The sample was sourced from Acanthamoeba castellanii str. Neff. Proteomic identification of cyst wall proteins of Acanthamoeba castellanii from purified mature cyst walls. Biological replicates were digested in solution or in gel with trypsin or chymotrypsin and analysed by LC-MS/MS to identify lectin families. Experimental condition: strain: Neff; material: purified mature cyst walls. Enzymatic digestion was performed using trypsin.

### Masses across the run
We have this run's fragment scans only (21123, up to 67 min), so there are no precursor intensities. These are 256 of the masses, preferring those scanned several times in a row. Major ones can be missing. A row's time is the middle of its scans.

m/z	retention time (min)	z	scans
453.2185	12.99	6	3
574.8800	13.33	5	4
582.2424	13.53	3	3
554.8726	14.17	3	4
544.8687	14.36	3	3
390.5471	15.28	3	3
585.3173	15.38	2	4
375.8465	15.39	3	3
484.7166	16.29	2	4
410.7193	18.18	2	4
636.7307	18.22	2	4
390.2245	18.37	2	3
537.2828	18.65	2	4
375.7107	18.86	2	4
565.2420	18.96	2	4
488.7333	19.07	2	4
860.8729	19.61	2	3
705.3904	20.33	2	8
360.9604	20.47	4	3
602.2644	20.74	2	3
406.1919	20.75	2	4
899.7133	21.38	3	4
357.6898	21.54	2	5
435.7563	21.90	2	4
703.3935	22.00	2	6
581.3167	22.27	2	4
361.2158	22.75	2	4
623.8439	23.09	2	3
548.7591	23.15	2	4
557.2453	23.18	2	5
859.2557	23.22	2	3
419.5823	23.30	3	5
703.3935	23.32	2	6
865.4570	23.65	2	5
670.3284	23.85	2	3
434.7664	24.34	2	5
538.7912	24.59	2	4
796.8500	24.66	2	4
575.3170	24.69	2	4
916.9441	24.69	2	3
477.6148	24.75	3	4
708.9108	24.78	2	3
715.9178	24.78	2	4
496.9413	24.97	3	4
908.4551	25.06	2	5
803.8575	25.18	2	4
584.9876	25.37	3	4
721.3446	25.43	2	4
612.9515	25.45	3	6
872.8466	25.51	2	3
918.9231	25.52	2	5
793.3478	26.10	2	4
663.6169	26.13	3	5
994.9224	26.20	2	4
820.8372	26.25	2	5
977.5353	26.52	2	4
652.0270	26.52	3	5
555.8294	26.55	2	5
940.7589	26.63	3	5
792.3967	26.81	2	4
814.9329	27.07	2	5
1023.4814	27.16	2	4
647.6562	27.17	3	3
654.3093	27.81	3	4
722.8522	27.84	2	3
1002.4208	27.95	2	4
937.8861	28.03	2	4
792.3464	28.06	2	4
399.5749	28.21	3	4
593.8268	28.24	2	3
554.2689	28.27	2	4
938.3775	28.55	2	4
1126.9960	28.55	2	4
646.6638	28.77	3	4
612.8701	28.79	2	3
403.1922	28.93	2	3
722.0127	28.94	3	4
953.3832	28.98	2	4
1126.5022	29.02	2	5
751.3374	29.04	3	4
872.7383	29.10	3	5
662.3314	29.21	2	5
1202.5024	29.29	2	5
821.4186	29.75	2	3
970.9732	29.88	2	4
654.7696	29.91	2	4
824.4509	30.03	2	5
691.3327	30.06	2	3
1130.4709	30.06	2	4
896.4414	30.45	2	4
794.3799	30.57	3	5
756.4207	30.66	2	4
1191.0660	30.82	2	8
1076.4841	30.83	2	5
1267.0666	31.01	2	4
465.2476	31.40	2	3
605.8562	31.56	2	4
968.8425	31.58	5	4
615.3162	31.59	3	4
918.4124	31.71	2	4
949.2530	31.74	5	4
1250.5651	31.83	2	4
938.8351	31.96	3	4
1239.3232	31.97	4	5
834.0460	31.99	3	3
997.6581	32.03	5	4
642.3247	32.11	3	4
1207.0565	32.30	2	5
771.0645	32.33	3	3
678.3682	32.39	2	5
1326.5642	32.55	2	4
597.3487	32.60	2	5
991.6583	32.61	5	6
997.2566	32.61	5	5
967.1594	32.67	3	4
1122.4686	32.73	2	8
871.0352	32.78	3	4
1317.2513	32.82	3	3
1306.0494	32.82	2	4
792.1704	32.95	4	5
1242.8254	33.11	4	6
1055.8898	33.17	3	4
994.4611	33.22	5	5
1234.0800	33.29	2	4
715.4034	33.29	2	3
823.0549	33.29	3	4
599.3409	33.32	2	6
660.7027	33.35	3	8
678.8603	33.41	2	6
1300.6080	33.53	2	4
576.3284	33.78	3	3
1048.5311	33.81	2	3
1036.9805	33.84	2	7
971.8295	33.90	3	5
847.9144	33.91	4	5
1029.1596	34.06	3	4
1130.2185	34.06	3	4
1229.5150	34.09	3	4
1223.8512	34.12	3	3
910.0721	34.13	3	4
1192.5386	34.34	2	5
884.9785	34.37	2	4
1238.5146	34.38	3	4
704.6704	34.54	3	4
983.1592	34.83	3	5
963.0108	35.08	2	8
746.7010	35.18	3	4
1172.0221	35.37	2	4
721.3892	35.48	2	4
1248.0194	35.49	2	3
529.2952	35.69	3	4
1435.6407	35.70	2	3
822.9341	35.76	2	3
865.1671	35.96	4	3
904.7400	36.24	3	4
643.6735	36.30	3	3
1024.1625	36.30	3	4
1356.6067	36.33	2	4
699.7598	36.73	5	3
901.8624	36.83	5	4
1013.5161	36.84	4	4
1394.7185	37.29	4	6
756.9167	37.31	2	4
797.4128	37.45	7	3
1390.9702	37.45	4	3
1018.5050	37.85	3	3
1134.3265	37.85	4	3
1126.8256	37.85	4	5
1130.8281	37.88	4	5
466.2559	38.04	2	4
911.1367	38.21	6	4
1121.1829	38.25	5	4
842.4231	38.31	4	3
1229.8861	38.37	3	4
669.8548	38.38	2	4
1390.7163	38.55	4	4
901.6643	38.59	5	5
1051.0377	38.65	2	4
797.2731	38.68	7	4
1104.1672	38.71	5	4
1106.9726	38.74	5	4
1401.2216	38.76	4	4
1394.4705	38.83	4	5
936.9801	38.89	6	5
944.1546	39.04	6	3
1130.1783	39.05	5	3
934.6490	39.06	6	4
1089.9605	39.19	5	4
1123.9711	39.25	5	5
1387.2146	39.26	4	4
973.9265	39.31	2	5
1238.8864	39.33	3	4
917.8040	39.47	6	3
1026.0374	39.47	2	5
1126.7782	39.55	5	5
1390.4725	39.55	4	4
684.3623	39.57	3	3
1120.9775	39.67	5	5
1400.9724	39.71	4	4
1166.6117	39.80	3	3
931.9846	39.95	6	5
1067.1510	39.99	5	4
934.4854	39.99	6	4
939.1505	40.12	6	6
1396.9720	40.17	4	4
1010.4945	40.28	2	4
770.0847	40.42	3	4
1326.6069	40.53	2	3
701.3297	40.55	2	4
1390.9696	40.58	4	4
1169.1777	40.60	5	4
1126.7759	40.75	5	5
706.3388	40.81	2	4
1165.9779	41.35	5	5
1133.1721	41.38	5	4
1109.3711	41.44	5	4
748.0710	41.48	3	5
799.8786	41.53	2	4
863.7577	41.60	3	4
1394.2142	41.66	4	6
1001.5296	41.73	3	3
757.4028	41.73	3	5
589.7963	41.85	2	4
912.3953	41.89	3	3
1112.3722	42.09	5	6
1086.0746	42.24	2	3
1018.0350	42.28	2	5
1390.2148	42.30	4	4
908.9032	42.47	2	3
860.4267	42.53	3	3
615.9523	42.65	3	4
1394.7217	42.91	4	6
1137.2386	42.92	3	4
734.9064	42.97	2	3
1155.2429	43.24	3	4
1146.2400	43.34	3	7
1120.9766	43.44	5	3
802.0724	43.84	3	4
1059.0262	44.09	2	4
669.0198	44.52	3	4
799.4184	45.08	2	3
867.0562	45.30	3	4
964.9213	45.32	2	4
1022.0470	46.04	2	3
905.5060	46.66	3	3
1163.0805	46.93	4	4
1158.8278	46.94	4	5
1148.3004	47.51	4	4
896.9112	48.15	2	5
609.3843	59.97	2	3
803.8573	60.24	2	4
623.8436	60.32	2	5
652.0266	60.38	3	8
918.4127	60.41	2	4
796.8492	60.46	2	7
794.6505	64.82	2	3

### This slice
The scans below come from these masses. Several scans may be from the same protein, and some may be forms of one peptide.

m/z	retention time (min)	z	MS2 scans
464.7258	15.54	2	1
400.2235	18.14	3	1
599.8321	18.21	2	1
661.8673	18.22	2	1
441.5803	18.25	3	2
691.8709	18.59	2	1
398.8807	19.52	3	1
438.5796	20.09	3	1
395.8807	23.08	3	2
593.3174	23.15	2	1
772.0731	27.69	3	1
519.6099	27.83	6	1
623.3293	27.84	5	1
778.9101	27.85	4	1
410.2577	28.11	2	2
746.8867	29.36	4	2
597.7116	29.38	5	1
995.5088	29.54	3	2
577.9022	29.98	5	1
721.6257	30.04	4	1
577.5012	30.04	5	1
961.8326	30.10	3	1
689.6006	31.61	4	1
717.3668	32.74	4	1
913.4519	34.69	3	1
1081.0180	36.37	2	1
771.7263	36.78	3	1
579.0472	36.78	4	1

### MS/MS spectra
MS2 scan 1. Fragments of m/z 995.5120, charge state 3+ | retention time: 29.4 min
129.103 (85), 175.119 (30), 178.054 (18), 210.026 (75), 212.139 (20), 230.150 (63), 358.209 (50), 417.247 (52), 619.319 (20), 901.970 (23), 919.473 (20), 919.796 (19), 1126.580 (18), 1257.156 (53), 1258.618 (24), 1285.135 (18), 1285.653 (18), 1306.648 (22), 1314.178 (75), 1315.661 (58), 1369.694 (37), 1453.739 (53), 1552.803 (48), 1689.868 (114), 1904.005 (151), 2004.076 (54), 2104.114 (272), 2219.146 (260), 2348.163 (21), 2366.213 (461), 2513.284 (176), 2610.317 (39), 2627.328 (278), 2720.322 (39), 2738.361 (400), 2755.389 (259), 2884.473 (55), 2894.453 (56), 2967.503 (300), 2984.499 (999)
Matched peaks: y1 +R at 175.119; y3 +IE at 417.247; y10 at 1126.580; y13 +GNR at 1453.739; y14 +V at 1552.803; y15 +H at 1689.868; y17 +TL at 1904.005; y19 +TV at 2104.114; y20 +D at 2219.146; y21 +F at 2366.213; y22 +F at 2513.284; y22++ at 1257.156; y23 +N at 2627.328; y23++ at 1314.178; y24 +Q at 2755.389; b2 +TK at 230.150; b3 +Q at 358.209; b5 +NF at 619.319; y23-NH3 at 2610.317; y24-NH3 at 2738.361; y24-NH3++ at 1369.694; b2-H2O at 212.139
Shortlist:
1. TKQNFFDTVTLHVGNRPGPLTEDIER [99%]

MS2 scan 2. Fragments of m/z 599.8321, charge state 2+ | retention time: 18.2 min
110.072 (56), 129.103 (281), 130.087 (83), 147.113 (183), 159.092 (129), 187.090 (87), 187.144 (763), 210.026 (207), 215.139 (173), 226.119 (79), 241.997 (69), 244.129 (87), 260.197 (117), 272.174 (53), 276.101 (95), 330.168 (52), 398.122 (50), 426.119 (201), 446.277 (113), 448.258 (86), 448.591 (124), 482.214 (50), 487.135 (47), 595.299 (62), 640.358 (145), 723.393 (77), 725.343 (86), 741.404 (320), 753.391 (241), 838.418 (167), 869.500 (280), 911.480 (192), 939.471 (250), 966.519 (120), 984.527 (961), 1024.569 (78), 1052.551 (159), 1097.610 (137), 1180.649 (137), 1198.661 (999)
Matched peaks: y1 +K at 147.113; y2 +L at 260.197; y3 +W at 446.277; y5 +GH at 640.358; y6 +T at 741.404; y7 +K at 869.500; y8 +D at 984.527; y9 +L at 1097.610; b2 +TL at 215.139; b3 +D at 330.168; b7 at 753.391; b8 +W at 939.471; b9 +L at 1052.551; y1-H2O at 129.103; y1-NH3 at 130.087; y6-H2O at 723.393; y8-H2O at 966.519; a2 at 187.144; a8 at 911.480; precursor at 1198.661; internal-DK at 244.129; internal-TGHW at 482.214; imm(H) at 110.072; imm(W) at 159.092
Shortlist:
1. TLDKTGHWLK [99%]

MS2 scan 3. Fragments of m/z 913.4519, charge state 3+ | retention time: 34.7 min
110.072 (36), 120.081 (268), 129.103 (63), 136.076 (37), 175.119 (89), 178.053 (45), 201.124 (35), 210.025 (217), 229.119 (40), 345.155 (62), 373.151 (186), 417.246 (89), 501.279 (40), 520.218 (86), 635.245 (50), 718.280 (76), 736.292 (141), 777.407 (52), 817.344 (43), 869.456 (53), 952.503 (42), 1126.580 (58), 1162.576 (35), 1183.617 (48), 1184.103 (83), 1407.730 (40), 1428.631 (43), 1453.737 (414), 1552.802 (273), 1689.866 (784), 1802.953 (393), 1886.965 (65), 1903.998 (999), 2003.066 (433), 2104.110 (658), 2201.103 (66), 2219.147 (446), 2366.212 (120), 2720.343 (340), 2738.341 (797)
Against scan 1, the neutral mass is about 246.18 Da lighter. Shared peaks include scan 1's y10, y13, y14, y15, y17, y19, y20 and y21.
Matched peaks: y1 +R at 175.119; y3 +IE at 417.246; y10 at 1126.580; y13 +GNR at 1453.737; y14 +V at 1552.802; y15 +H at 1689.866; y16 +L at 1802.953; y17 +T at 1903.998; y17++ at 952.503; y18 +V at 2003.066; y19 +T at 2104.110; y20 +D at 2219.147; y21 +F at 2366.212; y21++ at 1183.617; b3 +[Gln->pyro-Glu]-QNF at 373.151; b4 +F at 520.218; b5 +D at 635.245; b6 +T at 736.292; y17-NH3 at 1886.965; b6-H2O at 718.280; b7-H2O at 817.344; a3 at 345.155; precursor at 2738.341; internal-TV at 201.124; internal-DI at 229.119; imm(H) at 110.072; imm(F) at 120.081
Shortlist:
1. [Gln->pyro-Glu]-QNFFDTVTLHVGNRPGPLTEDIER [99%]

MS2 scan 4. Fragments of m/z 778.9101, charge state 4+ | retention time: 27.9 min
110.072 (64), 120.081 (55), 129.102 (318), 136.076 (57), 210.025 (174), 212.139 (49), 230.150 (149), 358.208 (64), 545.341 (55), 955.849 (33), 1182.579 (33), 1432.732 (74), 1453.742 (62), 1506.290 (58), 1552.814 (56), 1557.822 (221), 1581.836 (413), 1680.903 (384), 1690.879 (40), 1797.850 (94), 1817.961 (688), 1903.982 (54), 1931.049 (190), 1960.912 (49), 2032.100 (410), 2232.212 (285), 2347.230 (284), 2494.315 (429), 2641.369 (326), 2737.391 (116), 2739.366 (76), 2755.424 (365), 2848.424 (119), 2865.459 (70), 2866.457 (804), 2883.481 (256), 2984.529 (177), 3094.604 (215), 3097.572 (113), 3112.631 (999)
Relative to scan 1, the neutral mass is about 128.10 Da heavier. The peaks in common include that scan's b2 and b3. Shifted by that mass: scan 1's y3 to 545.341 (y4 here), y13 to 1581.836 (y14 here), y14 to 1680.903 (y15 here), y15 to 1817.961 (y16 here), y17 to 2032.100 (y18 here).
Matched peaks: y4 at 545.341; y14 at 1581.836; y15 +V at 1680.903; y16 +H at 1817.961; y17 +L at 1931.049; y18 +T at 2032.100; y20 +TV at 2232.212; y21 +D at 2347.230; y22 +F at 2494.315; y23 +F at 2641.369; y24 +N at 2755.424; y25 +Q at 2883.481; y26++ +K at 1506.290; b2 +TK at 230.150; b3 +Q at 358.208; b10 at 1182.579; b12 +LH at 1432.732; y1-H2O at 129.102; y24-H2O at 2737.391; y25-H2O at 2865.459; y25-NH3 at 2866.457; b2-H2O at 212.139; precursor at 3112.631; imm(H) at 110.072; imm(F) at 120.081
Shortlist:
1. TKQNFFDTVTLHVGNRPGPLTEDIERK [99%]

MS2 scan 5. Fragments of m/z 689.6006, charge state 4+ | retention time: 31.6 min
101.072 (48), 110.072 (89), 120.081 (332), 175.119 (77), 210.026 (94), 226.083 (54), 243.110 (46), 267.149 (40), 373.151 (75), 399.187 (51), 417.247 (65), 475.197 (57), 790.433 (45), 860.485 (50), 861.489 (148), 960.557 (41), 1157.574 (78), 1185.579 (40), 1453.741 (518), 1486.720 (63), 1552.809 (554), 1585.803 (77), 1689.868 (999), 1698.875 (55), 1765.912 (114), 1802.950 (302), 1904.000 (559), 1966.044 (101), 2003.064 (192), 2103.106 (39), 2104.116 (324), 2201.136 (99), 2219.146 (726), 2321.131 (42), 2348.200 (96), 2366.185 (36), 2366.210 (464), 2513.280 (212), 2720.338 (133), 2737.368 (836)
Against scan 3, this peptide measures about 17.04 Da heavier. Recurring here: that scan's y14, y15, y16, y17, y18, y19, y20 and y21.
Matched peaks: y1 +R at 175.119; y3 +IE at 417.247; y13 at 1453.741; y14 +V at 1552.809; y15 +H at 1689.868; y16 +L at 1802.950; y17 +T at 1904.000; y18 +V at 2003.064; y19 +T at 2104.116; y20 +D at 2219.146; y21 +F at 2366.210; y22 +F at 2513.280; b2 +QN at 243.110; y20-H2O at 2201.136; y21-H2O at 2348.200; b2-NH3 at 226.083; b3-NH3 at 373.151; b10-H2O at 1185.579; b21-H2O at 2321.131; a1 at 101.072; imm(H) at 110.072; imm(F) at 120.081
Shortlist:
1. QNFFDTVTLHVGNRPGPLTEDIER [99%]

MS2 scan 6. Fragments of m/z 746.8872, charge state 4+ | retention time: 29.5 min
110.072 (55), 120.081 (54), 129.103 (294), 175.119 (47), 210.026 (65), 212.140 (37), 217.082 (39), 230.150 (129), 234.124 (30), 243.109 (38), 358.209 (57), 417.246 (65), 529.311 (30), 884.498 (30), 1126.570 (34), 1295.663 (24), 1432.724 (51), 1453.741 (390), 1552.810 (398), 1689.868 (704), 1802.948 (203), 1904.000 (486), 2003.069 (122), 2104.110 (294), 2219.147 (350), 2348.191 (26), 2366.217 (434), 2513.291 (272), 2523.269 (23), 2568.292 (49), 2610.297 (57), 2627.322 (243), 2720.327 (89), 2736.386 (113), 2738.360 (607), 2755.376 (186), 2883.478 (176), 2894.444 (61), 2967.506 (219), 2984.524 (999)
Same neutral mass as scan 1, at another charge and at about the same time. Shared peaks include that scan's y15, y17, y19, y20, y21, y22, y23 and y24.
Matched peaks: y1 +R at 175.119; y3 +IE at 417.246; y10 at 1126.570; y13 +GNR at 1453.741; y14 +V at 1552.810; y15 +H at 1689.868; y16 +L at 1802.948; y17 +T at 1904.000; y18 +V at 2003.069; y19 +T at 2104.110; y20 +D at 2219.147; y21 +F at 2366.217; y22 +F at 2513.291; y23 +N at 2627.322; y24 +Q at 2755.376; y25 +K at 2883.478; b2 +TK at 230.150; b3 +Q at 358.209; b11 at 1295.663; b12 +H at 1432.724; b23 at 2568.292; y21-H2O at 2348.191; y23-NH3 at 2610.297; y24-NH3 at 2738.360; b2-H2O at 212.140; precursor at 2984.524; internal-DT at 217.082; internal-QN at 243.109; imm(H) at 110.072; imm(F) at 120.081
Shortlist:
1. TKQNFFDTVTLHVGNRPGPLTEDIER [99%]

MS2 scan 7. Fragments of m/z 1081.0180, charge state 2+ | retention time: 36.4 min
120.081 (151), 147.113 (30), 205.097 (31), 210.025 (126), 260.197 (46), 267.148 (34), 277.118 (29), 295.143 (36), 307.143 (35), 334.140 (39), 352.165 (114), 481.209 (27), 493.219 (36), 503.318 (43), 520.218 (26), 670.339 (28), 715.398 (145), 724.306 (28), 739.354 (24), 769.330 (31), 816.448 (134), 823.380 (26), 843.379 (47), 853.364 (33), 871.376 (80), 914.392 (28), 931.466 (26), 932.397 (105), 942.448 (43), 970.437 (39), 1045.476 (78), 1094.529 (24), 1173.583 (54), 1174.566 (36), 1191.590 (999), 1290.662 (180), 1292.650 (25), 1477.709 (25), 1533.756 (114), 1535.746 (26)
Matched peaks: y1 +K at 147.113; y2 +I at 260.197; y4 +KD at 503.318; y6 +PD at 715.398; y7 +T at 816.448; y8 +D at 931.466; y9 +Y at 1094.529; y10 +P at 1191.590; y11 +V at 1290.662; y13 +GW at 1533.756; b2 +GF at 205.097; b3 +F at 352.165; b7 at 871.376; b8 +V at 970.437; y10-H2O at 1173.583; y10-NH3 at 1174.566; b7-H2O at 853.364; a7 at 843.379; a8 at 942.448; internal-FF-CO at 267.148; internal-FE at 277.118; internal-FF at 295.143; internal-FEG at 334.140; internal-FFEG at 481.209; internal-FEGW at 520.218; imm(F) at 120.081
Shortlist:
1. GFFFEGWVPYDTPDKDIK [99%]

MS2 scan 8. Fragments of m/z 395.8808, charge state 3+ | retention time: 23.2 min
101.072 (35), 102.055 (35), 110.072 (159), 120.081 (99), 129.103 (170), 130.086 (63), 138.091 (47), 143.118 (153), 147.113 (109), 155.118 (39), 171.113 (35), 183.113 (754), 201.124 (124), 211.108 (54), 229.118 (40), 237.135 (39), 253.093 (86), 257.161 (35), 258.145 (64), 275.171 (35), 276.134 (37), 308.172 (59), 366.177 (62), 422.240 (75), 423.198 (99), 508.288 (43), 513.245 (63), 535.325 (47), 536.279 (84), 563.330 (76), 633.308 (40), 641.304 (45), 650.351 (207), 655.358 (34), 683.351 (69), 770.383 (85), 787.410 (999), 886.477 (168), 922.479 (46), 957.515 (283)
Matched peaks: y1 +K at 147.113; y2 +Q at 275.171; y2++ at 138.091; y3 +F at 422.240; y4 +I at 535.325; y5 +D at 650.351; y6 +H at 787.410; y7 +V at 886.477; y8 +A at 957.515; b2 +EV at 229.118; b5 +AVH at 536.279; y1-H2O at 129.103; y1-NH3 at 130.086; y2-H2O at 257.161; y2-NH3 at 258.145; y6-NH3 at 770.383; b2-H2O at 211.108; a1 at 102.055; a2 at 201.124; a5 at 508.288; internal-VA-CO at 143.118; internal-VA at 171.113; internal-VH at 237.135; internal-HD at 253.093; internal-FQ at 276.134; internal-AVH at 308.172; internal-HDI at 366.177; internal-AVHD at 423.198; internal-HDIF at 513.245; imm(Q) at 101.072; imm(H) at 110.072; imm(F) at 120.081
Shortlist:
1. EVAVHDIFQK [99%]

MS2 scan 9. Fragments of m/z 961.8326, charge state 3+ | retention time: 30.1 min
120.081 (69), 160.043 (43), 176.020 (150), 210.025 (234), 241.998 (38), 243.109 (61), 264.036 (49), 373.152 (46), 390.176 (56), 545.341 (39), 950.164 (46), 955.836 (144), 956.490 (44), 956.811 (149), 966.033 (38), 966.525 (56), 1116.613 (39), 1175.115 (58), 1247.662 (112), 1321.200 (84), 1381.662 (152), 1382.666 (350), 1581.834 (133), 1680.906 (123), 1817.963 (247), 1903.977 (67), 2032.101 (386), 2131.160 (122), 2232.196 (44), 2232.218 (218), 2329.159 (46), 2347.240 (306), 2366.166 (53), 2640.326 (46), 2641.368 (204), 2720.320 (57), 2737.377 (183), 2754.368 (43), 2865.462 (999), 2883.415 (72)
Compared with scan 5, this peptide measures about 128.10 Da heavier. Shared peaks include that scan's b2. Shifted by that mass: scan 5's y3 to 545.341 (y4 here), y13 to 1581.834 (y14 here), y14 to 1680.906 (y15 here), y15 to 1817.963 (y16 here), y17 to 2032.101 (y18 here).
Matched peaks: y4 at 545.341; y14 at 1581.834; y15 +V at 1680.906; y16 +H at 1817.963; y17++ +L at 966.033; y18 +T at 2032.101; y19 +V at 2131.160; y20 +T at 2232.218; y20++ at 1116.613; y21 +D at 2347.240; y22++ +F at 1247.662; y23 +F at 2641.368; y23++ at 1321.200; b2 +QN at 243.109; b3 +F at 390.176; b24 at 2737.377; b3-NH3 at 373.152; b24-NH3 at 2720.320; precursor-H2O+++ at 955.836; imm(F) at 120.081
Shortlist:
1. QNFFDTVTLHVGNRPGPLTEDIERK [99%]

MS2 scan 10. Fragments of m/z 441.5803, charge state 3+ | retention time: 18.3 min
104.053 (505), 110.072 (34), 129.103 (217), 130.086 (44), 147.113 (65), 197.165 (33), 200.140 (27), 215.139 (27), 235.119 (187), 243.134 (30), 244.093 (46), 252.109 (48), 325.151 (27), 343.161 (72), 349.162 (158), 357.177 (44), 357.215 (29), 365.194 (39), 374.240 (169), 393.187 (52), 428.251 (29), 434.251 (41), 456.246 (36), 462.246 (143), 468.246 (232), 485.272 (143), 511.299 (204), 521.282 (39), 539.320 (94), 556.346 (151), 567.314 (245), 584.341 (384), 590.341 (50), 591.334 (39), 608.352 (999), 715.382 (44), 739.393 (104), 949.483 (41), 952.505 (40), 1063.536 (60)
Matched peaks: y1 +K at 147.113; y3 +NI at 374.240; y4 +H at 511.299; y5 +P at 608.352; y6 +M at 739.393; y8 +NV at 952.505; b4 at 485.272; b5 +V at 584.341; b6 +M at 715.382; b9 +PHN at 1063.536; y1-H2O at 129.103; y1-NH3 at 130.086; y3-NH3 at 357.215; b4-NH3 at 468.246; b5-NH3 at 567.314; a5 at 556.346; internal-LE-CO at 215.139; internal-PH at 235.119; internal-LE at 243.134; internal-EN at 244.093; internal-HN at 252.109; internal-ENV-H2O at 325.151; internal-ENV at 343.161; internal-PHN at 349.162; internal-LEN at 357.177; internal-HNI at 365.194; internal-LENV at 456.246; internal-PHNI at 462.246; imm(M) at 104.053; imm(H) at 110.072
Shortlist:
1. KLENVMPHNIK [99%]

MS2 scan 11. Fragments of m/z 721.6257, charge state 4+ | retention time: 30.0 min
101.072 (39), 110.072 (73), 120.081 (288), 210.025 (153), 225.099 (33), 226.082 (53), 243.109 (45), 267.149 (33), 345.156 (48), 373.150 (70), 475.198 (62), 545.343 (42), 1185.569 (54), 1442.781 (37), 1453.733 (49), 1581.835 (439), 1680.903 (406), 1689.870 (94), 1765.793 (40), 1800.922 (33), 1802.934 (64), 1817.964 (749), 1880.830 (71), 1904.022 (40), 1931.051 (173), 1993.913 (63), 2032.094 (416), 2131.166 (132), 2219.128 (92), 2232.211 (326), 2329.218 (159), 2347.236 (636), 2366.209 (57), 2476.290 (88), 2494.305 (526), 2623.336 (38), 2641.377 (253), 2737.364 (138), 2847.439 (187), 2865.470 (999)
The same neutral mass as scan 9, in a different charge state and at about the same time. Shared peaks include that scan's y14, y15, y16, y18, y19, y20, y21 and y23.
Matched peaks: y4 at 545.343; y14 at 1581.835; y15 +V at 1680.903; y16 +H at 1817.964; y17 +L at 1931.051; y18 +T at 2032.094; y19 +V at 2131.166; y20 +T at 2232.211; y21 +D at 2347.236; y22 +F at 2494.305; y23 +F at 2641.377; b2 +QN at 243.109; b24 at 2737.364; y16-NH3 at 1800.922; y21-H2O at 2329.218; y22-H2O at 2476.290; b2-H2O at 225.099; b2-NH3 at 226.082; b3-NH3 at 373.150; b10-H2O at 1185.569; a1 at 101.072; imm(H) at 110.072; imm(F) at 120.081
Shortlist:
1. QNFFDTVTLHVGNRPGPLTEDIERK [99%]

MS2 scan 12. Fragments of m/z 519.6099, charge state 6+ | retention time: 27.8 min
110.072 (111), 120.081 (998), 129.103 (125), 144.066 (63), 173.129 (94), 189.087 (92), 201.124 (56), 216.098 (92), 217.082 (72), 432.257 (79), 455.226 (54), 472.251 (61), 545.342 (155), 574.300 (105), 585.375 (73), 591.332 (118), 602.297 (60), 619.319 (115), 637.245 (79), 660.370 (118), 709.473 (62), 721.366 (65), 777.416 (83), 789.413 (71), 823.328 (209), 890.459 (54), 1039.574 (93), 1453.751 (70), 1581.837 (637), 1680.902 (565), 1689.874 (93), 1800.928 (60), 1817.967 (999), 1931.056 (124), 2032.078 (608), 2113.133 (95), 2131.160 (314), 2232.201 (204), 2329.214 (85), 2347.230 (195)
Same neutral mass as scan 4, at another charge and at about the same time. Recurring here: that scan's y4, y14, y15, y16, y17, y18, y20 and y21.
Matched peaks: y3 +ERK at 432.257; y4 +I at 545.342; y5 +D at 660.370; y6 +E at 789.413; y7 +T at 890.459; y14 at 1581.837; y15 +V at 1680.902; y16 +H at 1817.967; y17 +L at 1931.056; y18 +T at 2032.078; y19 +V at 2131.160; y20 +T at 2232.201; y21 +D at 2347.230; b4 at 472.251; b5 +F at 619.319; y1-H2O at 129.103; y16-NH3 at 1800.928; y19-H2O at 2113.133; y21-H2O at 2329.214; b4-NH3 at 455.226; b5-NH3 at 602.297; internal-TV-CO at 173.129; internal-DT-CO at 189.087; internal-TV at 201.124; internal-DT at 217.082; imm(H) at 110.072; imm(F) at 120.081
Shortlist:
1. TKQNFFDTVTLHVGNRPGPLTEDIERK [99%]

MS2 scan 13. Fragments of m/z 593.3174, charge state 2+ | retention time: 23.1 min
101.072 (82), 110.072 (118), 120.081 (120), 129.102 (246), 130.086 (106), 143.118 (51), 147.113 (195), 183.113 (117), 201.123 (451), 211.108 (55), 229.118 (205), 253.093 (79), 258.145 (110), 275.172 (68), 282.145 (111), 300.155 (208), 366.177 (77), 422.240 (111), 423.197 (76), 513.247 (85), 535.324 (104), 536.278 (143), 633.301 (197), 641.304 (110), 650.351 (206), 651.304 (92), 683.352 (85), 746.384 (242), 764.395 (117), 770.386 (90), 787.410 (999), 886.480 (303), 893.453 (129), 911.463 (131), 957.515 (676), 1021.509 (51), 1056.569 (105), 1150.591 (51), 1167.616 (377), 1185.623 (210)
Same neutral mass as scan 8, in a different charge state and at about the same time. The peaks in common include that scan's y1, y2, y3, y4, y5, y6, y7 and y8.
Matched peaks: y1 +K at 147.113; y2 +Q at 275.172; y3 +F at 422.240; y4 +I at 535.324; y5 +D at 650.351; y6 +H at 787.410; y7 +V at 886.480; y8 +A at 957.515; b2 +EV at 229.118; b3 +A at 300.155; b5 +VH at 536.278; b6 +D at 651.304; b7 +I at 764.395; b8 +F at 911.463; y1-H2O at 129.102; y1-NH3 at 130.086; y2-NH3 at 258.145; y6-NH3 at 770.386; b2-H2O at 211.108; b3-H2O at 282.145; b6-H2O at 633.301; b7-H2O at 746.384; b8-H2O at 893.453; b9-H2O at 1021.509; a2 at 201.123; precursor at 1185.623; internal-HD at 253.093; internal-HDI at 366.177; internal-AVHD at 423.197; internal-HDIF at 513.247; imm(Q) at 101.072; imm(H) at 110.072; imm(F) at 120.081
Shortlist:
1. EVAVHDIFQK [99%]

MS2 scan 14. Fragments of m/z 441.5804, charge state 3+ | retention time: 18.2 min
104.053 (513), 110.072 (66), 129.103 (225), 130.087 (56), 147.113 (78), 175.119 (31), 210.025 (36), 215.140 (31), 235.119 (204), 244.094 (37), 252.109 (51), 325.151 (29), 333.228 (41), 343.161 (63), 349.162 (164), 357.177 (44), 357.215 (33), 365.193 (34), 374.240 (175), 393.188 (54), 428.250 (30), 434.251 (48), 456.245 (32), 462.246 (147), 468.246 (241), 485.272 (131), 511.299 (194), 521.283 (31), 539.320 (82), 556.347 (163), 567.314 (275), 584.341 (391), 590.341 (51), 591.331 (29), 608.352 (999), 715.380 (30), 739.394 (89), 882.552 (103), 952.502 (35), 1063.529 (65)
The same precursor as scan 10 and at about the same time. The peaks in common include that scan's b6, b9, y1, y3, y4, y5, y6 and y8.
Matched peaks: y1 +K at 147.113; y3 +NI at 374.240; y4 +H at 511.299; y5 +P at 608.352; y6 +M at 739.394; y8 +NV at 952.502; b4 at 485.272; b5 +V at 584.341; b6 +M at 715.380; b9 +PHN at 1063.529; y1-H2O at 129.103; y1-NH3 at 130.087; y3-NH3 at 357.215; y5-NH3 at 591.331; b4-NH3 at 468.246; b5-NH3 at 567.314; a5 at 556.347; internal-PH at 235.119; internal-EN at 244.094; internal-HN at 252.109; internal-ENV-H2O at 325.151; internal-ENV at 343.161; internal-PHN at 349.162; internal-LEN at 357.177; internal-HNI at 365.193; internal-LENV at 456.245; internal-PHNI at 462.246; imm(M) at 104.053; imm(H) at 110.072
Shortlist:
1. KLENVMPHNIK [99%]

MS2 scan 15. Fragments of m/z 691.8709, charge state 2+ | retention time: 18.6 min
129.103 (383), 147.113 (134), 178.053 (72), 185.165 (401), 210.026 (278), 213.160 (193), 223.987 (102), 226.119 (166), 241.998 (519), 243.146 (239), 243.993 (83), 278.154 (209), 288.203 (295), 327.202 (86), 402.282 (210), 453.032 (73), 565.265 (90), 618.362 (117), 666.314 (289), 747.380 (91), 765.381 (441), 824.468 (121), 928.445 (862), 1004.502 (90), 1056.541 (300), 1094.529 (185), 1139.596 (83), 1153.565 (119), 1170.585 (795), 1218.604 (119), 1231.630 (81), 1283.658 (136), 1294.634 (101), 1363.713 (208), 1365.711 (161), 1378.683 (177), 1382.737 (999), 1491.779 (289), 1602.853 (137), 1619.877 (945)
Matched peaks: y1 +K at 147.113; y2 +M at 278.154; y5 +SAE at 565.265; y6 +T at 666.314; y7 +V at 765.381; y8 +Y at 928.445; y9 +K at 1056.541; y10 +N at 1170.585; y11 +I at 1283.658; b2 +VI at 213.160; b3 +N at 327.202; b5 +KY at 618.362; y1-H2O at 129.103; y10-NH3 at 1153.565; a2 at 185.165; precursor at 1382.737; internal-NK at 243.146
Shortlist:
1. VINKYVTSAEMK [99%]

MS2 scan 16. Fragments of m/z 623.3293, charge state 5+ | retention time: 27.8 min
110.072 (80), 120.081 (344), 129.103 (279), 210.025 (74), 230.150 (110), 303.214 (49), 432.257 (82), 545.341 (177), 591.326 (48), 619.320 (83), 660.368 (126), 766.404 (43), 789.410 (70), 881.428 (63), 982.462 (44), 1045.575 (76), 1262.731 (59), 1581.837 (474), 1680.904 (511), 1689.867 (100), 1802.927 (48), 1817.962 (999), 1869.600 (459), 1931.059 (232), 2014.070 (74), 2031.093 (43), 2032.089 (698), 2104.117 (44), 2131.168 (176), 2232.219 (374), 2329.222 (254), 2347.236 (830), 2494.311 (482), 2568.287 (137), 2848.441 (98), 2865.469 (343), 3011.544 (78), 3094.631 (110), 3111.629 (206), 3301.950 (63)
The same neutral mass as scan 4, in a different charge state and at about the same time. Shared peaks include scan 4's y14, y15, y16, y17, y18, y20, y21 and y22.
Matched peaks: y2 +RK at 303.214; y3 +E at 432.257; y4 +I at 545.341; y5 +D at 660.368; y6 +E at 789.410; y14 at 1581.837; y15 +V at 1680.904; y16 +H at 1817.962; y17 +L at 1931.059; y18 +T at 2032.089; y19 +V at 2131.168; y20 +T at 2232.219; y21 +D at 2347.236; y22 +F at 2494.311; b2 +TK at 230.150; b5 +QNF at 619.320; b8 +FDT at 982.462; b13++ at 766.404; b23 at 2568.287; y1-H2O at 129.103; y18-H2O at 2014.070; y21-H2O at 2329.222; y25-H2O at 2865.469; a5 at 591.326; imm(H) at 110.072; imm(F) at 120.081
Shortlist:
1. TKQNFFDTVTLHVGNRPGPLTEDIERK [99%]

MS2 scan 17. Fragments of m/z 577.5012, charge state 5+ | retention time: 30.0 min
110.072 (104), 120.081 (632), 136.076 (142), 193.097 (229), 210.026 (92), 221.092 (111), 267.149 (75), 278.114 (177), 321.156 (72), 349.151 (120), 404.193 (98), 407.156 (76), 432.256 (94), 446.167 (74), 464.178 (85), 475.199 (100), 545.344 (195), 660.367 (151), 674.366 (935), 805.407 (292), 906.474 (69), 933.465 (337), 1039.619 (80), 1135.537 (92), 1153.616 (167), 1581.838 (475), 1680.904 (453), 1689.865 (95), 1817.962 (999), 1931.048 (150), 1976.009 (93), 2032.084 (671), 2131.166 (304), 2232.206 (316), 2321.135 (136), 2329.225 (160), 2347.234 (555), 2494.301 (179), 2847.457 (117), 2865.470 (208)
The same neutral mass as scan 11, in a different charge state and at about the same time. Shared peaks include that scan's y15, y16, y17, y18, y19, y20, y21 and y22.
Matched peaks: y3 +ERK at 432.256; y4 +I at 545.344; y5 +D at 660.367; y14 at 1581.838; y15 +V at 1680.904; y16 +H at 1817.962; y17 +L at 1931.048; y18 +T at 2032.084; y19 +V at 2131.166; y20 +T at 2232.206; y21 +D at 2347.234; y22 +F at 2494.301; y21-H2O at 2329.225; b18-H2O at 1976.009; b21-H2O at 2321.135; imm(H) at 110.072; imm(F) at 120.081
Shortlist:
1. QNFFDTVTLHVGNRPGPLTEDIERK [99%]

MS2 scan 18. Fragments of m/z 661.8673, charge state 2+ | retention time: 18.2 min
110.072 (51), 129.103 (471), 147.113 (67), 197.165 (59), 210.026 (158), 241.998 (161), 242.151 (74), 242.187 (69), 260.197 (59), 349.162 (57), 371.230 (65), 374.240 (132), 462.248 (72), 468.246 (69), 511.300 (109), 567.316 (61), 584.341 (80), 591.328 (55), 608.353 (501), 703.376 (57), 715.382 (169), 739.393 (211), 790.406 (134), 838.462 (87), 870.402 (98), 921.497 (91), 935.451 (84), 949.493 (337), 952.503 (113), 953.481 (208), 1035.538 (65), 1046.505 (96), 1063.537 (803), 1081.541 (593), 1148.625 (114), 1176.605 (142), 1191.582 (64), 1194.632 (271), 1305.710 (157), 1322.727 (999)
Same neutral mass as scan 14, at another charge and at about the same time. Recurring here: that scan's b6, b9, y1, y3, y4, y5, y6 and y8.
Matched peaks: y1 +K at 147.113; y2 +I at 260.197; y3 +N at 374.240; y4 +H at 511.300; y5 +P at 608.353; y6 +M at 739.393; y7 +V at 838.462; y8 +N at 952.503; y9 +E at 1081.541; y10 +L at 1194.632; b2 +KL at 242.187; b3 +E at 371.230; b5 +NV at 584.341; b6 +M at 715.382; b8 +PH at 949.493; b9 +N at 1063.537; y1-H2O at 129.103; y5-NH3 at 591.328; b4-NH3 at 468.246; b5-NH3 at 567.316; b9-NH3 at 1046.505; a8 at 921.497; a9 at 1035.538; precursor at 1322.727; internal-PHN at 349.162; internal-PHNI at 462.248; imm(H) at 110.072
Shortlist:
1. KLENVMPHNIK [99%]

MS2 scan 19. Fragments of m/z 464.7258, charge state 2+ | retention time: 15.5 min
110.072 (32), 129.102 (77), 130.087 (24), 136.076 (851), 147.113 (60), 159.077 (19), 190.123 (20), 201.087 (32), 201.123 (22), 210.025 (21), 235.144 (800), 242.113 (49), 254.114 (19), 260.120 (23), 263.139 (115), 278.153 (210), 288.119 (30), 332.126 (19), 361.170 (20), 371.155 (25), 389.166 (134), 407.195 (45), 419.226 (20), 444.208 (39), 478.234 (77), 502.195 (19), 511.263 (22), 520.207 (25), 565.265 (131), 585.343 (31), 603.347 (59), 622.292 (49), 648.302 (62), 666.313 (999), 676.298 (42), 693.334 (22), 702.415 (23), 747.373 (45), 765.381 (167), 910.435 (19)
Compared with scan 15, this peptide measures about 454.29 Da lighter. Recurring here: scan 15's y1, y2, y5, y6 and y7.
Matched peaks: y1 +K at 147.113; y2 +M at 278.153; y3 +E at 407.195; y4 +A at 478.234; y5 +S at 565.265; y6 +T at 666.313; y7 +V at 765.381; b2 +YV at 263.139; y1-H2O at 129.102; y1-NH3 at 130.087; y6-H2O at 648.302; y7-H2O at 747.373; a2 at 235.144; internal-SA at 159.077; internal-AE at 201.087; internal-VT at 201.123; internal-SAE at 288.119; internal-AEM at 332.126; internal-TSAE at 389.166; imm(Y) at 136.076
Shortlist:
1. YVTSAEMK [99%]
Apparently also in the isolation window: IHENQAVAINSAK, 3+, precursor 465.58. Ions: y4 at 419.226; y6 at 603.347; b5 at 622.292; b6 at 693.334; y7 at 702.415

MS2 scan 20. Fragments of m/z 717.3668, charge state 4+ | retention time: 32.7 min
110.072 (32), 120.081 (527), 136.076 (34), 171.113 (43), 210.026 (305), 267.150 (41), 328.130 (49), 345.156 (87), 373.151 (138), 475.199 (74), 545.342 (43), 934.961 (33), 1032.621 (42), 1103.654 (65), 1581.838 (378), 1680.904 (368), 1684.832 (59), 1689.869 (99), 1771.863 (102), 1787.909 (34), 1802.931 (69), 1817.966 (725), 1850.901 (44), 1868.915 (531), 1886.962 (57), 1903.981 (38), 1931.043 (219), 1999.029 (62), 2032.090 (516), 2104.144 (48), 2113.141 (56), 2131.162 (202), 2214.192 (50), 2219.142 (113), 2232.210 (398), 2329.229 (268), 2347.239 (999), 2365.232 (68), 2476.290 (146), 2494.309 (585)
Compared with scan 17, the neutral mass is about 17.03 Da lighter. The peaks in common include scan 17's y15, y16, y17, y18, y19, y20, y21 and y22.
Matched peaks: y4 at 545.342; y14 at 1581.838; y15 +V at 1680.904; y16 +H at 1817.966; y17 +L at 1931.043; y18 +T at 2032.090; y19 +V at 2131.162; y20 +T at 2232.210; y21 +D at 2347.239; y22 +F at 2494.309; b3 +[Gln->pyro-Glu]-QNF at 373.151; y19-H2O at 2113.141; y20-H2O at 2214.192; y21-H2O at 2329.229; y22-H2O at 2476.290; a3 at 345.156; imm(H) at 110.072; imm(F) at 120.081
Shortlist:
1. [Gln->pyro-Glu]-QNFFDTVTLHVGNRPGPLTEDIERK [90%]

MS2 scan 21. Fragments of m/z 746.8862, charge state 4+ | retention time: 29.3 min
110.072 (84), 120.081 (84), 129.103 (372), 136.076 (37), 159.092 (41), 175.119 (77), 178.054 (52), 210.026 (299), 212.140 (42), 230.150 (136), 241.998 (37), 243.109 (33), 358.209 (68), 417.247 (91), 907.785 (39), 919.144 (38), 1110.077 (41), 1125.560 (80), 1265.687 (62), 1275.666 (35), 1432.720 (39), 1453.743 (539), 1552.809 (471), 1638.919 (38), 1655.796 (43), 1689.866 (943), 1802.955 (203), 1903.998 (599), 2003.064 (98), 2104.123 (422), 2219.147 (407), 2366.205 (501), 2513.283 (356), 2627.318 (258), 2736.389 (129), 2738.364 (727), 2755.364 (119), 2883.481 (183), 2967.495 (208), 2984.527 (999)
Same neutral mass as scan 1, in a different charge state and at about the same time. Recurring here: that scan's y15, y17, y19, y20, y21, y22, y23 and y24.
Matched peaks: y1 +R at 175.119; y3 +IE at 417.247; y13 at 1453.743; y14 +V at 1552.809; y15 +H at 1689.866; y16 +L at 1802.955; y17 +T at 1903.998; y18 +V at 2003.064; y19 +T at 2104.123; y20 +D at 2219.147; y20++ at 1110.077; y21 +F at 2366.205; y22 +F at 2513.283; y23 +N at 2627.318; y24 +Q at 2755.364; y25 +K at 2883.481; b2 +TK at 230.150; b3 +Q at 358.209; b12 at 1432.720; y24-NH3 at 2738.364; b2-H2O at 212.140; precursor at 2984.527; internal-QN at 243.109; imm(H) at 110.072; imm(F) at 120.081
Shortlist:
1. TKQNFFDTVTLHVGNRPGPLTEDIER [99%]

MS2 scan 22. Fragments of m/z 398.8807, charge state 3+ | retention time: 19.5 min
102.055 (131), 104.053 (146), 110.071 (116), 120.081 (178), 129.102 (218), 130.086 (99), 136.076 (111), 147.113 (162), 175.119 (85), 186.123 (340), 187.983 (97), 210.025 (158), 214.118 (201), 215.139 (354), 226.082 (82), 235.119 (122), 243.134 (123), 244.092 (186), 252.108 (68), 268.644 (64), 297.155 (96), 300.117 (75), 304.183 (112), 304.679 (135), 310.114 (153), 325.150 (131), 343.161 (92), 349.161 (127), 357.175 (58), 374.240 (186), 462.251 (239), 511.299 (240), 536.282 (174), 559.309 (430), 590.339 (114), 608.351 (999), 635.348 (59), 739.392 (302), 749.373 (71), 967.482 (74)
Against scan 10, the neutral mass is about 128.10 Da lighter. Recurring here: that scan's y1, y3, y4, y5 and y6. Shifted by that mass: scan 10's b4 to 357.175 (b3 here).
Matched peaks: y1 +K at 147.113; y3 +NI at 374.240; y4 +H at 511.299; y5 +P at 608.351; y5++ at 304.679; y6 +M at 739.392; b2 +LE at 243.134; b3 +N at 357.175; y1-H2O at 129.102; y1-NH3 at 130.086; a2 at 215.139; internal-NV-CO at 186.123; internal-NV at 214.118; internal-EN-H2O at 226.082; internal-PH at 235.119; internal-EN at 244.092; internal-HN at 252.108; internal-ENV-H2O at 325.150; internal-ENV at 343.161; internal-PHN at 349.161; imm(E) at 102.055; imm(M) at 104.053; imm(H) at 110.071
Shortlist:
1. LENVMPHNIK [99%]

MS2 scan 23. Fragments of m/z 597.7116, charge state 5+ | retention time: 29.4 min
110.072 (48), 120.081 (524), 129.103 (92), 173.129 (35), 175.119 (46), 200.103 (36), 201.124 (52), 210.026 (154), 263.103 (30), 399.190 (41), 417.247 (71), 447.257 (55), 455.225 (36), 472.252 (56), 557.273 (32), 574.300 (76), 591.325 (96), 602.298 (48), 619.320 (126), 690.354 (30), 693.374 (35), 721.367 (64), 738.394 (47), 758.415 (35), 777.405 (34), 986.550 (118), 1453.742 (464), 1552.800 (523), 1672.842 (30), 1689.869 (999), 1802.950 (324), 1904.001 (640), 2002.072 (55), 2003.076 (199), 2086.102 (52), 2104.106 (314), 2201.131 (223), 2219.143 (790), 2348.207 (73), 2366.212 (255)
Same neutral mass as scan 6, in a different charge state and at about the same time. Recurring here: scan 6's y14, y15, y16, y17, y18, y19, y20 and y21.
Matched peaks: y1 +R at 175.119; y3 +IE at 417.247; y13 at 1453.742; y14 +V at 1552.800; y15 +H at 1689.869; y16 +L at 1802.950; y17 +T at 1904.001; y18 +V at 2003.076; y19 +T at 2104.106; y20 +D at 2219.143; y21 +F at 2366.212; b4 at 472.252; b5 +F at 619.320; y12-NH3++ at 690.354; y15-NH3 at 1672.842; y19-H2O at 2086.102; y20-H2O at 2201.131; y21-H2O at 2348.207; b4-NH3 at 455.225; b5-NH3 at 602.298; a5 at 591.325; internal-TV-CO at 173.129; internal-TV at 201.124; internal-FD at 263.103; imm(H) at 110.072; imm(F) at 120.081
Shortlist:
1. TKQNFFDTVTLHVGNRPGPLTEDIER [90%]

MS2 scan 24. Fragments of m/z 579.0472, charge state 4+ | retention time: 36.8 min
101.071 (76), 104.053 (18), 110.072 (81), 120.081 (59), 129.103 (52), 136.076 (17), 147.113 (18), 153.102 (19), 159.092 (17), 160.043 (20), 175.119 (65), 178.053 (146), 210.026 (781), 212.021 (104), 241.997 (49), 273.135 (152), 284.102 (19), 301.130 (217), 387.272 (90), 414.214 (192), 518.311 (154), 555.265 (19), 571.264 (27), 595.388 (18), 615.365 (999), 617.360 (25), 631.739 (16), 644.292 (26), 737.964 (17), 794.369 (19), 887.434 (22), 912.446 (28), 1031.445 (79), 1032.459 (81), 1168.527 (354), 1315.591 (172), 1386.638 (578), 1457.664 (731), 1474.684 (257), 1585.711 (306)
Matched peaks: y1 +R at 175.119; y3 +LV at 387.272; y4 +M at 518.311; y5 +P at 615.365; b5 at 571.264; b10 at 1168.527; b11 +F at 1315.591; b12 +A at 1386.638; b13 +A at 1457.664; b14 +Q at 1585.711; imm(Q) at 101.071; imm(M) at 104.053; imm(H) at 110.072; imm(F) at 120.081
Shortlist:
1. DRAPMMDTIHFAAQLPMLVR [99%]

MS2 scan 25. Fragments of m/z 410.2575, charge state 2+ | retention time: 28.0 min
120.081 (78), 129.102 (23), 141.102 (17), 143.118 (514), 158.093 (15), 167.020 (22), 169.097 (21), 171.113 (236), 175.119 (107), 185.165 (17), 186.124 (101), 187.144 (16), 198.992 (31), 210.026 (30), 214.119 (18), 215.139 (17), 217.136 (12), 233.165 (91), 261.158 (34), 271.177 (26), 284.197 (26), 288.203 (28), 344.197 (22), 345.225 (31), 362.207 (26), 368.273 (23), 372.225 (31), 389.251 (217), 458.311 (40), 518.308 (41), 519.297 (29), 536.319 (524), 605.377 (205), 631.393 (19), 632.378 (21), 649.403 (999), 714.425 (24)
Matched peaks: y1 +R at 175.119; y2 +I at 288.203; y3 +T at 389.251; y4 +F at 536.319; y5 +L at 649.403; b2 +AV at 171.113; b3 +L at 284.197; y1-NH3 at 158.093; y2-NH3 at 271.177; y3-NH3 at 372.225; y4-H2O at 518.308; y4-NH3 at 519.297; y5-H2O at 631.393; y5-NH3 at 632.378; a2 at 143.118; internal-TI-CO at 187.144; internal-TI at 215.139; internal-LF-CO at 233.165; internal-LF at 261.158; internal-LFT-H2O at 344.197; internal-LFT at 362.207; imm(F) at 120.081
Shortlist:
1. AVLFTIR [99%]

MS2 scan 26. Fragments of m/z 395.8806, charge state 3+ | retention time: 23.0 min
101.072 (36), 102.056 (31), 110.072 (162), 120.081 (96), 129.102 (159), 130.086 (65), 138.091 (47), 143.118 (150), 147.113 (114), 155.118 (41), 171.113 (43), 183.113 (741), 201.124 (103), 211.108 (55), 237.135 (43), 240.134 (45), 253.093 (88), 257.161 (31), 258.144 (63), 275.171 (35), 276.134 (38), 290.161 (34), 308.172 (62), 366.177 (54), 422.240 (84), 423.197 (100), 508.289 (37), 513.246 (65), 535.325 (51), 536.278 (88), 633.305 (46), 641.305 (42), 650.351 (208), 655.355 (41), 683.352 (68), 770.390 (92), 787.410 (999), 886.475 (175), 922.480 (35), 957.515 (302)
The same neutral mass as scan 13, in a different charge state and at about the same time. The peaks in common include scan 13's y1, y2, y3, y4, y5, y6, y7 and y8.
Matched peaks: y1 +K at 147.113; y2 +Q at 275.171; y2++ at 138.091; y3 +F at 422.240; y4 +I at 535.325; y5 +D at 650.351; y6 +H at 787.410; y7 +V at 886.475; y8 +A at 957.515; b5 at 536.278; y1-H2O at 129.102; y1-NH3 at 130.086; y2-H2O at 257.161; y2-NH3 at 258.144; y6-NH3 at 770.390; b2-H2O at 211.108; b6-H2O at 633.305; a1 at 102.056; a2 at 201.124; a5 at 508.289; internal-VA-CO at 143.118; internal-VA at 171.113; internal-VH at 237.135; internal-HD at 253.093; internal-FQ at 276.134; internal-AVH at 308.172; internal-HDI at 366.177; internal-AVHD at 423.197; internal-HDIF at 513.246; imm(Q) at 101.072; imm(H) at 110.072; imm(F) at 120.081
Shortlist:
1. EVAVHDIFQK [99%]

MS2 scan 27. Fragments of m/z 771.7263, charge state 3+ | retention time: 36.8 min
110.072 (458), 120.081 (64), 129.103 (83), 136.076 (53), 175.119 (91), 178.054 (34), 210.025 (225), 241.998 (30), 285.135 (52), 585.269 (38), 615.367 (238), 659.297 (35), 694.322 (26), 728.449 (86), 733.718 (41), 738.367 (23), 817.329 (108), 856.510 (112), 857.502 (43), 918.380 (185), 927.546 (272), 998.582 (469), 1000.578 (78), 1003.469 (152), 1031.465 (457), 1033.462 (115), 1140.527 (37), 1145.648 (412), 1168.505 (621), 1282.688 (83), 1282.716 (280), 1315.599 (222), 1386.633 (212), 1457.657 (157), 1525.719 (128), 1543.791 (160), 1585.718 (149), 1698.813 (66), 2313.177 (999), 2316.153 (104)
Same neutral mass as scan 24, in a different charge state and at about the same time. Recurring here: that scan's b11, b12, b13, b14, y1 and y5.
Matched peaks: y1 +R at 175.119; y5 at 615.367; y6 +L at 728.449; y7 +Q at 856.510; y8 +A at 927.546; y9 +A at 998.582; y10 +F at 1145.648; y11 +H at 1282.716; b7 at 817.329; b8 +T at 918.380; b9 +I at 1031.465; b11 +HF at 1315.599; b12 +A at 1386.633; b13 +A at 1457.657; b14 +Q at 1585.718; b15 +L at 1698.813; a9 at 1003.469; precursor at 2313.177; internal-HF at 285.135; imm(H) at 110.072; imm(F) at 120.081
Shortlist:
1. DRAPMMDTIHFAAQLPMLVR [99%]

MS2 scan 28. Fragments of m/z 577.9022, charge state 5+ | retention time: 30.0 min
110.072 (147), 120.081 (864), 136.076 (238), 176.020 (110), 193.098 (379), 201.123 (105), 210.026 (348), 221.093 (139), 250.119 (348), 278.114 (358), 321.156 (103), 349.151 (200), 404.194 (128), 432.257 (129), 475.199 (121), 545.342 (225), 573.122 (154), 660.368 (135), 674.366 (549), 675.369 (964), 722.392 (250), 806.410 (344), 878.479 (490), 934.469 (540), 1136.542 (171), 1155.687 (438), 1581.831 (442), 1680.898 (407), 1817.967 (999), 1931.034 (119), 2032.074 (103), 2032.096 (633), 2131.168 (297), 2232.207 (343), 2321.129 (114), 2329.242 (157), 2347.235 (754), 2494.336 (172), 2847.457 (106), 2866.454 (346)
Matched peaks: y3 +ERK at 432.257; y4 +I at 545.342; y5 +D at 660.368; y14 at 1581.831; y15 +V at 1680.898; y16 +H at 1817.967; y17 +L at 1931.034; y18 +T at 2032.096; y19 +V at 2131.168; y20 +T at 2232.207; y21 +D at 2347.235; y22 +F at 2494.336; y21-H2O at 2329.242; b14-H2O++ at 806.410; b21-H2O at 2321.129; internal-TV at 201.123; imm(H) at 110.072; imm(F) at 120.081
Shortlist:
1. QNFFDTVTLHVGNRPGPLTEDIERK as its M+2 isotope [98%]

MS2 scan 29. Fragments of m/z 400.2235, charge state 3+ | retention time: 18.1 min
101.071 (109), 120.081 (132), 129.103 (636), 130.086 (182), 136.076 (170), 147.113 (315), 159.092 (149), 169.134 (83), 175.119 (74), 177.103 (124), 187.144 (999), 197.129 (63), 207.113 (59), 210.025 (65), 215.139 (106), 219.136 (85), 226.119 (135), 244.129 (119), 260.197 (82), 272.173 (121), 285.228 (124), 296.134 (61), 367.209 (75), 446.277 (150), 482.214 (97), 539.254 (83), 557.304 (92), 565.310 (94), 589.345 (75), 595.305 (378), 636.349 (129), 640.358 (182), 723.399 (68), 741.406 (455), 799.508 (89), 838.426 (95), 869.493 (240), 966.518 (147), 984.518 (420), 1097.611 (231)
Same neutral mass as scan 2, in a different charge state and at about the same time. The peaks in common include that scan's y1, y2, y3, y5, y6, y7, y8 and y9.
Matched peaks: y1 +K at 147.113; y2 +L at 260.197; y3 +W at 446.277; y5 +GH at 640.358; y6 +T at 741.406; y7 +K at 869.493; y8 +D at 984.518; y9 +L at 1097.611; b2 +TL at 215.139; y1-H2O at 129.103; y1-NH3 at 130.086; y6-H2O at 723.399; y8-H2O at 966.518; b2-H2O at 197.129; a2 at 187.144; internal-DK at 244.129; internal-TGH at 296.134; internal-TGHW at 482.214; imm(W) at 159.092
Shortlist:
1. TLDKTGHWLK [99%]

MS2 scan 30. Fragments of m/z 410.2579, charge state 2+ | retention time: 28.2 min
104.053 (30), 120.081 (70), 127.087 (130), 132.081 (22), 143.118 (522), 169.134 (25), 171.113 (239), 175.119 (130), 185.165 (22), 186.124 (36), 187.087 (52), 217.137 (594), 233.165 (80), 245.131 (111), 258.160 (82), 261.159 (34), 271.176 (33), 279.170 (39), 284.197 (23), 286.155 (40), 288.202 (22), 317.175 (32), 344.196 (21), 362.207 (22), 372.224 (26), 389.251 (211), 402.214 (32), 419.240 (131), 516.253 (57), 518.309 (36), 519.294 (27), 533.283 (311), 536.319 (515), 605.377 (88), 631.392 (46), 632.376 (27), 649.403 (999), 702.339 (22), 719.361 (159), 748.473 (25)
Same precursor as scan 25 and at about the same time. Recurring here: that scan's b2, b3, y1, y2, y3, y4 and y5.
Matched peaks: y1 +R at 175.119; y2 +I at 288.202; y3 +T at 389.251; y4 +F at 536.319; y5 +L at 649.403; y6 +V at 748.473; b2 +AV at 171.113; b3 +L at 284.197; y2-NH3 at 271.176; y3-NH3 at 372.224; y4-H2O at 518.309; y4-NH3 at 519.294; y5-H2O at 631.392; y5-NH3 at 632.376; a2 at 143.118; internal-LF-CO at 233.165; internal-LF at 261.159; internal-LFT-H2O at 344.196; internal-LFT at 362.207; imm(F) at 120.081
Shortlist:
1. AVLFTIR [99%]

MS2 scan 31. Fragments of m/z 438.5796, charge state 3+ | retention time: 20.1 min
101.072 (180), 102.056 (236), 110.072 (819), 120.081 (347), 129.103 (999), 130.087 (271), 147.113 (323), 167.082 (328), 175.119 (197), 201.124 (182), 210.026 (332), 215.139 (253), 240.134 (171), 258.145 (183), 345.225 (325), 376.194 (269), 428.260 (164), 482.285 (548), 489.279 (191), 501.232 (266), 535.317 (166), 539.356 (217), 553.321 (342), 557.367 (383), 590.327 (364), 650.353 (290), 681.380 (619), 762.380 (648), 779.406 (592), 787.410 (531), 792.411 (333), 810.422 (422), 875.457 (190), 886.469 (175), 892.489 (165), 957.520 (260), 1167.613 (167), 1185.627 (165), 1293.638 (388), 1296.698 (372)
Against scan 8, the neutral mass is about 128.10 Da heavier. Recurring here: scan 8's y1, y5, y6 and y8.
Matched peaks: y1 +K at 147.113; y5 at 650.353; y6 +H at 787.410; y8 +AV at 957.520; y10 +EV at 1185.627; b2 +KE at 258.145; b7 at 779.406; b8 +I at 892.489; b10 +FQ at 1167.613; y1-H2O at 129.103; y1-NH3 at 130.087; b2-H2O at 240.134; b7-NH3 at 762.380; b8-NH3 at 875.457; imm(Q) at 101.072; imm(E) at 102.056; imm(H) at 110.072; imm(F) at 120.081
Shortlist:
1. KEVAVHDIFQK [99%]

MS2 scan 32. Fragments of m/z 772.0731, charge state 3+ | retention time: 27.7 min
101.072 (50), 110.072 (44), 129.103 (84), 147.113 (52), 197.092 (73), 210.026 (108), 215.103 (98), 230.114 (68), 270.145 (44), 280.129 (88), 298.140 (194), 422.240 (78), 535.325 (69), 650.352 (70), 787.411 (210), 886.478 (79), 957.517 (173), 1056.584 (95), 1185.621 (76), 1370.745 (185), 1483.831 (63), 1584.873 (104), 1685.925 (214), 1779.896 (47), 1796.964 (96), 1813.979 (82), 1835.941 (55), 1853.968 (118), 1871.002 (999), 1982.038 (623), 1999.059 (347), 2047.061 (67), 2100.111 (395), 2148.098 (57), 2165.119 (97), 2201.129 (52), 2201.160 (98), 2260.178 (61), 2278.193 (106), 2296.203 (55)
Relative to scan 31, the neutral mass is about 1000.48 Da heavier. Recurring here: scan 31's y1, y5, y6, y8 and y10. Shifted by that mass: that scan's b7 to 1779.896 (b17 here).
Matched peaks: y1 +K at 147.113; y3 +FQ at 422.240; y4 +I at 535.325; y5 +D at 650.352; y6 +H at 787.411; y7 +V at 886.478; y8 +A at 957.517; y9 +V at 1056.584; y10 +E at 1185.621; y12 +GK at 1370.745; y13 +L at 1483.831; y14 +T at 1584.873; y15 +T at 1685.925; y16 +Q at 1813.979; y17 +G at 1871.002; y18 +Q at 1999.059; y19 +T at 2100.111; y20 +T at 2201.160; b2 +[Acetyl]-AT at 215.103; b17 at 1779.896; y1-H2O at 129.103; y16-NH3 at 1796.964; y17-NH3 at 1853.968; y18-NH3 at 1982.038; b2-H2O at 197.092; b3-H2O at 298.140; internal-TQ at 230.114; imm(Q) at 101.072; imm(H) at 110.072
Shortlist:
1. [Acetyl]-ATTQGQTTLGKEVAVHDIFQK [99%]

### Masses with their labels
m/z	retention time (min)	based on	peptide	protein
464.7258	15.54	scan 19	YVTSAEMK	DUF2267 domain-containing protein (L8HJ38)
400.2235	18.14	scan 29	TLDKTGHWLK	DUF2267 domain-containing protein (L8HJ38)
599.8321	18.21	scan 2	TLDKTGHWLK	DUF2267 domain-containing protein (L8HJ38)
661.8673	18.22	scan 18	KLENVMPHNIK	DUF2267 domain-containing protein (L8HJ38)
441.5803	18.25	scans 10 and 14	KLENVMPHNIK	DUF2267 domain-containing protein (L8HJ38)
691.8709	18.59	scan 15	VINKYVTSAEMK	DUF2267 domain-containing protein (L8HJ38)
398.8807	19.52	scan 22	LENVMPHNIK	DUF2267 domain-containing protein (L8HJ38)
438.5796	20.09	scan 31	KEVAVHDIFQK	DUF2267 domain-containing protein (L8HJ38)
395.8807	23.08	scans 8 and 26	EVAVHDIFQK	DUF2267 domain-containing protein (L8HJ38)
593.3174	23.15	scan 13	EVAVHDIFQK	DUF2267 domain-containing protein (L8HJ38)
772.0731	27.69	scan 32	[Acetyl]-ATTQGQTTLGKEVAVHDIFQK	DUF2267 domain-containing protein (L8HJ38)
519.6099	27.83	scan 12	TKQNFFDTVTLHVGNRPGPLTEDIERK	DUF2267 domain-containing protein (L8HJ38)
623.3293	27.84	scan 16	TKQNFFDTVTLHVGNRPGPLTEDIERK	DUF2267 domain-containing protein (L8HJ38)
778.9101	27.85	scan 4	TKQNFFDTVTLHVGNRPGPLTEDIERK	DUF2267 domain-containing protein (L8HJ38)
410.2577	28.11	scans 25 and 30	AVLFTIR	DUF2267 domain-containing protein (L8HJ38)
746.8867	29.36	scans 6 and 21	TKQNFFDTVTLHVGNRPGPLTEDIER	DUF2267 domain-containing protein (L8HJ38)
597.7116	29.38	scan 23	TKQNFFDTVTLHVGNRPGPLTEDIER	DUF2267 domain-containing protein (L8HJ38)
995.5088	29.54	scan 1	TKQNFFDTVTLHVGNRPGPLTEDIER	DUF2267 domain-containing protein (L8HJ38)
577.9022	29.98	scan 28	QNFFDTVTLHVGNRPGPLTEDIERK as its M+2 isotope	DUF2267 domain-containing protein (L8HJ38)
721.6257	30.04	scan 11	QNFFDTVTLHVGNRPGPLTEDIERK	DUF2267 domain-containing protein (L8HJ38)
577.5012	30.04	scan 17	QNFFDTVTLHVGNRPGPLTEDIERK	DUF2267 domain-containing protein (L8HJ38)
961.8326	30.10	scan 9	QNFFDTVTLHVGNRPGPLTEDIERK	DUF2267 domain-containing protein (L8HJ38)
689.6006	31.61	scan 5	QNFFDTVTLHVGNRPGPLTEDIER	DUF2267 domain-containing protein (L8HJ38)
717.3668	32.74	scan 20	[Gln->pyro-Glu]-QNFFDTVTLHVGNRPGPLTEDIERK	DUF2267 domain-containing protein (L8HJ38)
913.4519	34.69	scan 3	[Gln->pyro-Glu]-QNFFDTVTLHVGNRPGPLTEDIER	DUF2267 domain-containing protein (L8HJ38)
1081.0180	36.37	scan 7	GFFFEGWVPYDTPDKDIK	DUF2267 domain-containing protein (L8HJ38)
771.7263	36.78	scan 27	DRAPMMDTIHFAAQLPMLVR	DUF2267 domain-containing protein (L8HJ38)
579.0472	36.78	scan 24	DRAPMMDTIHFAAQLPMLVR	DUF2267 domain-containing protein (L8HJ38)

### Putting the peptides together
- Scans 1, 2, 3, 4, 5, 6, 7, 8, 9, 10, 11, 12, 13, 14, 15, 16, 17, 18, 19, 20, 21, 22, 23, 24, 25, 26, 27, 28, 29, 30, 31 and 32: 15 peptides of DUF2267 domain-containing protein (ACA1_289850, L8HJ38). These scans cover residues 2-32, 52-123 and 130-152 of its 174 residues.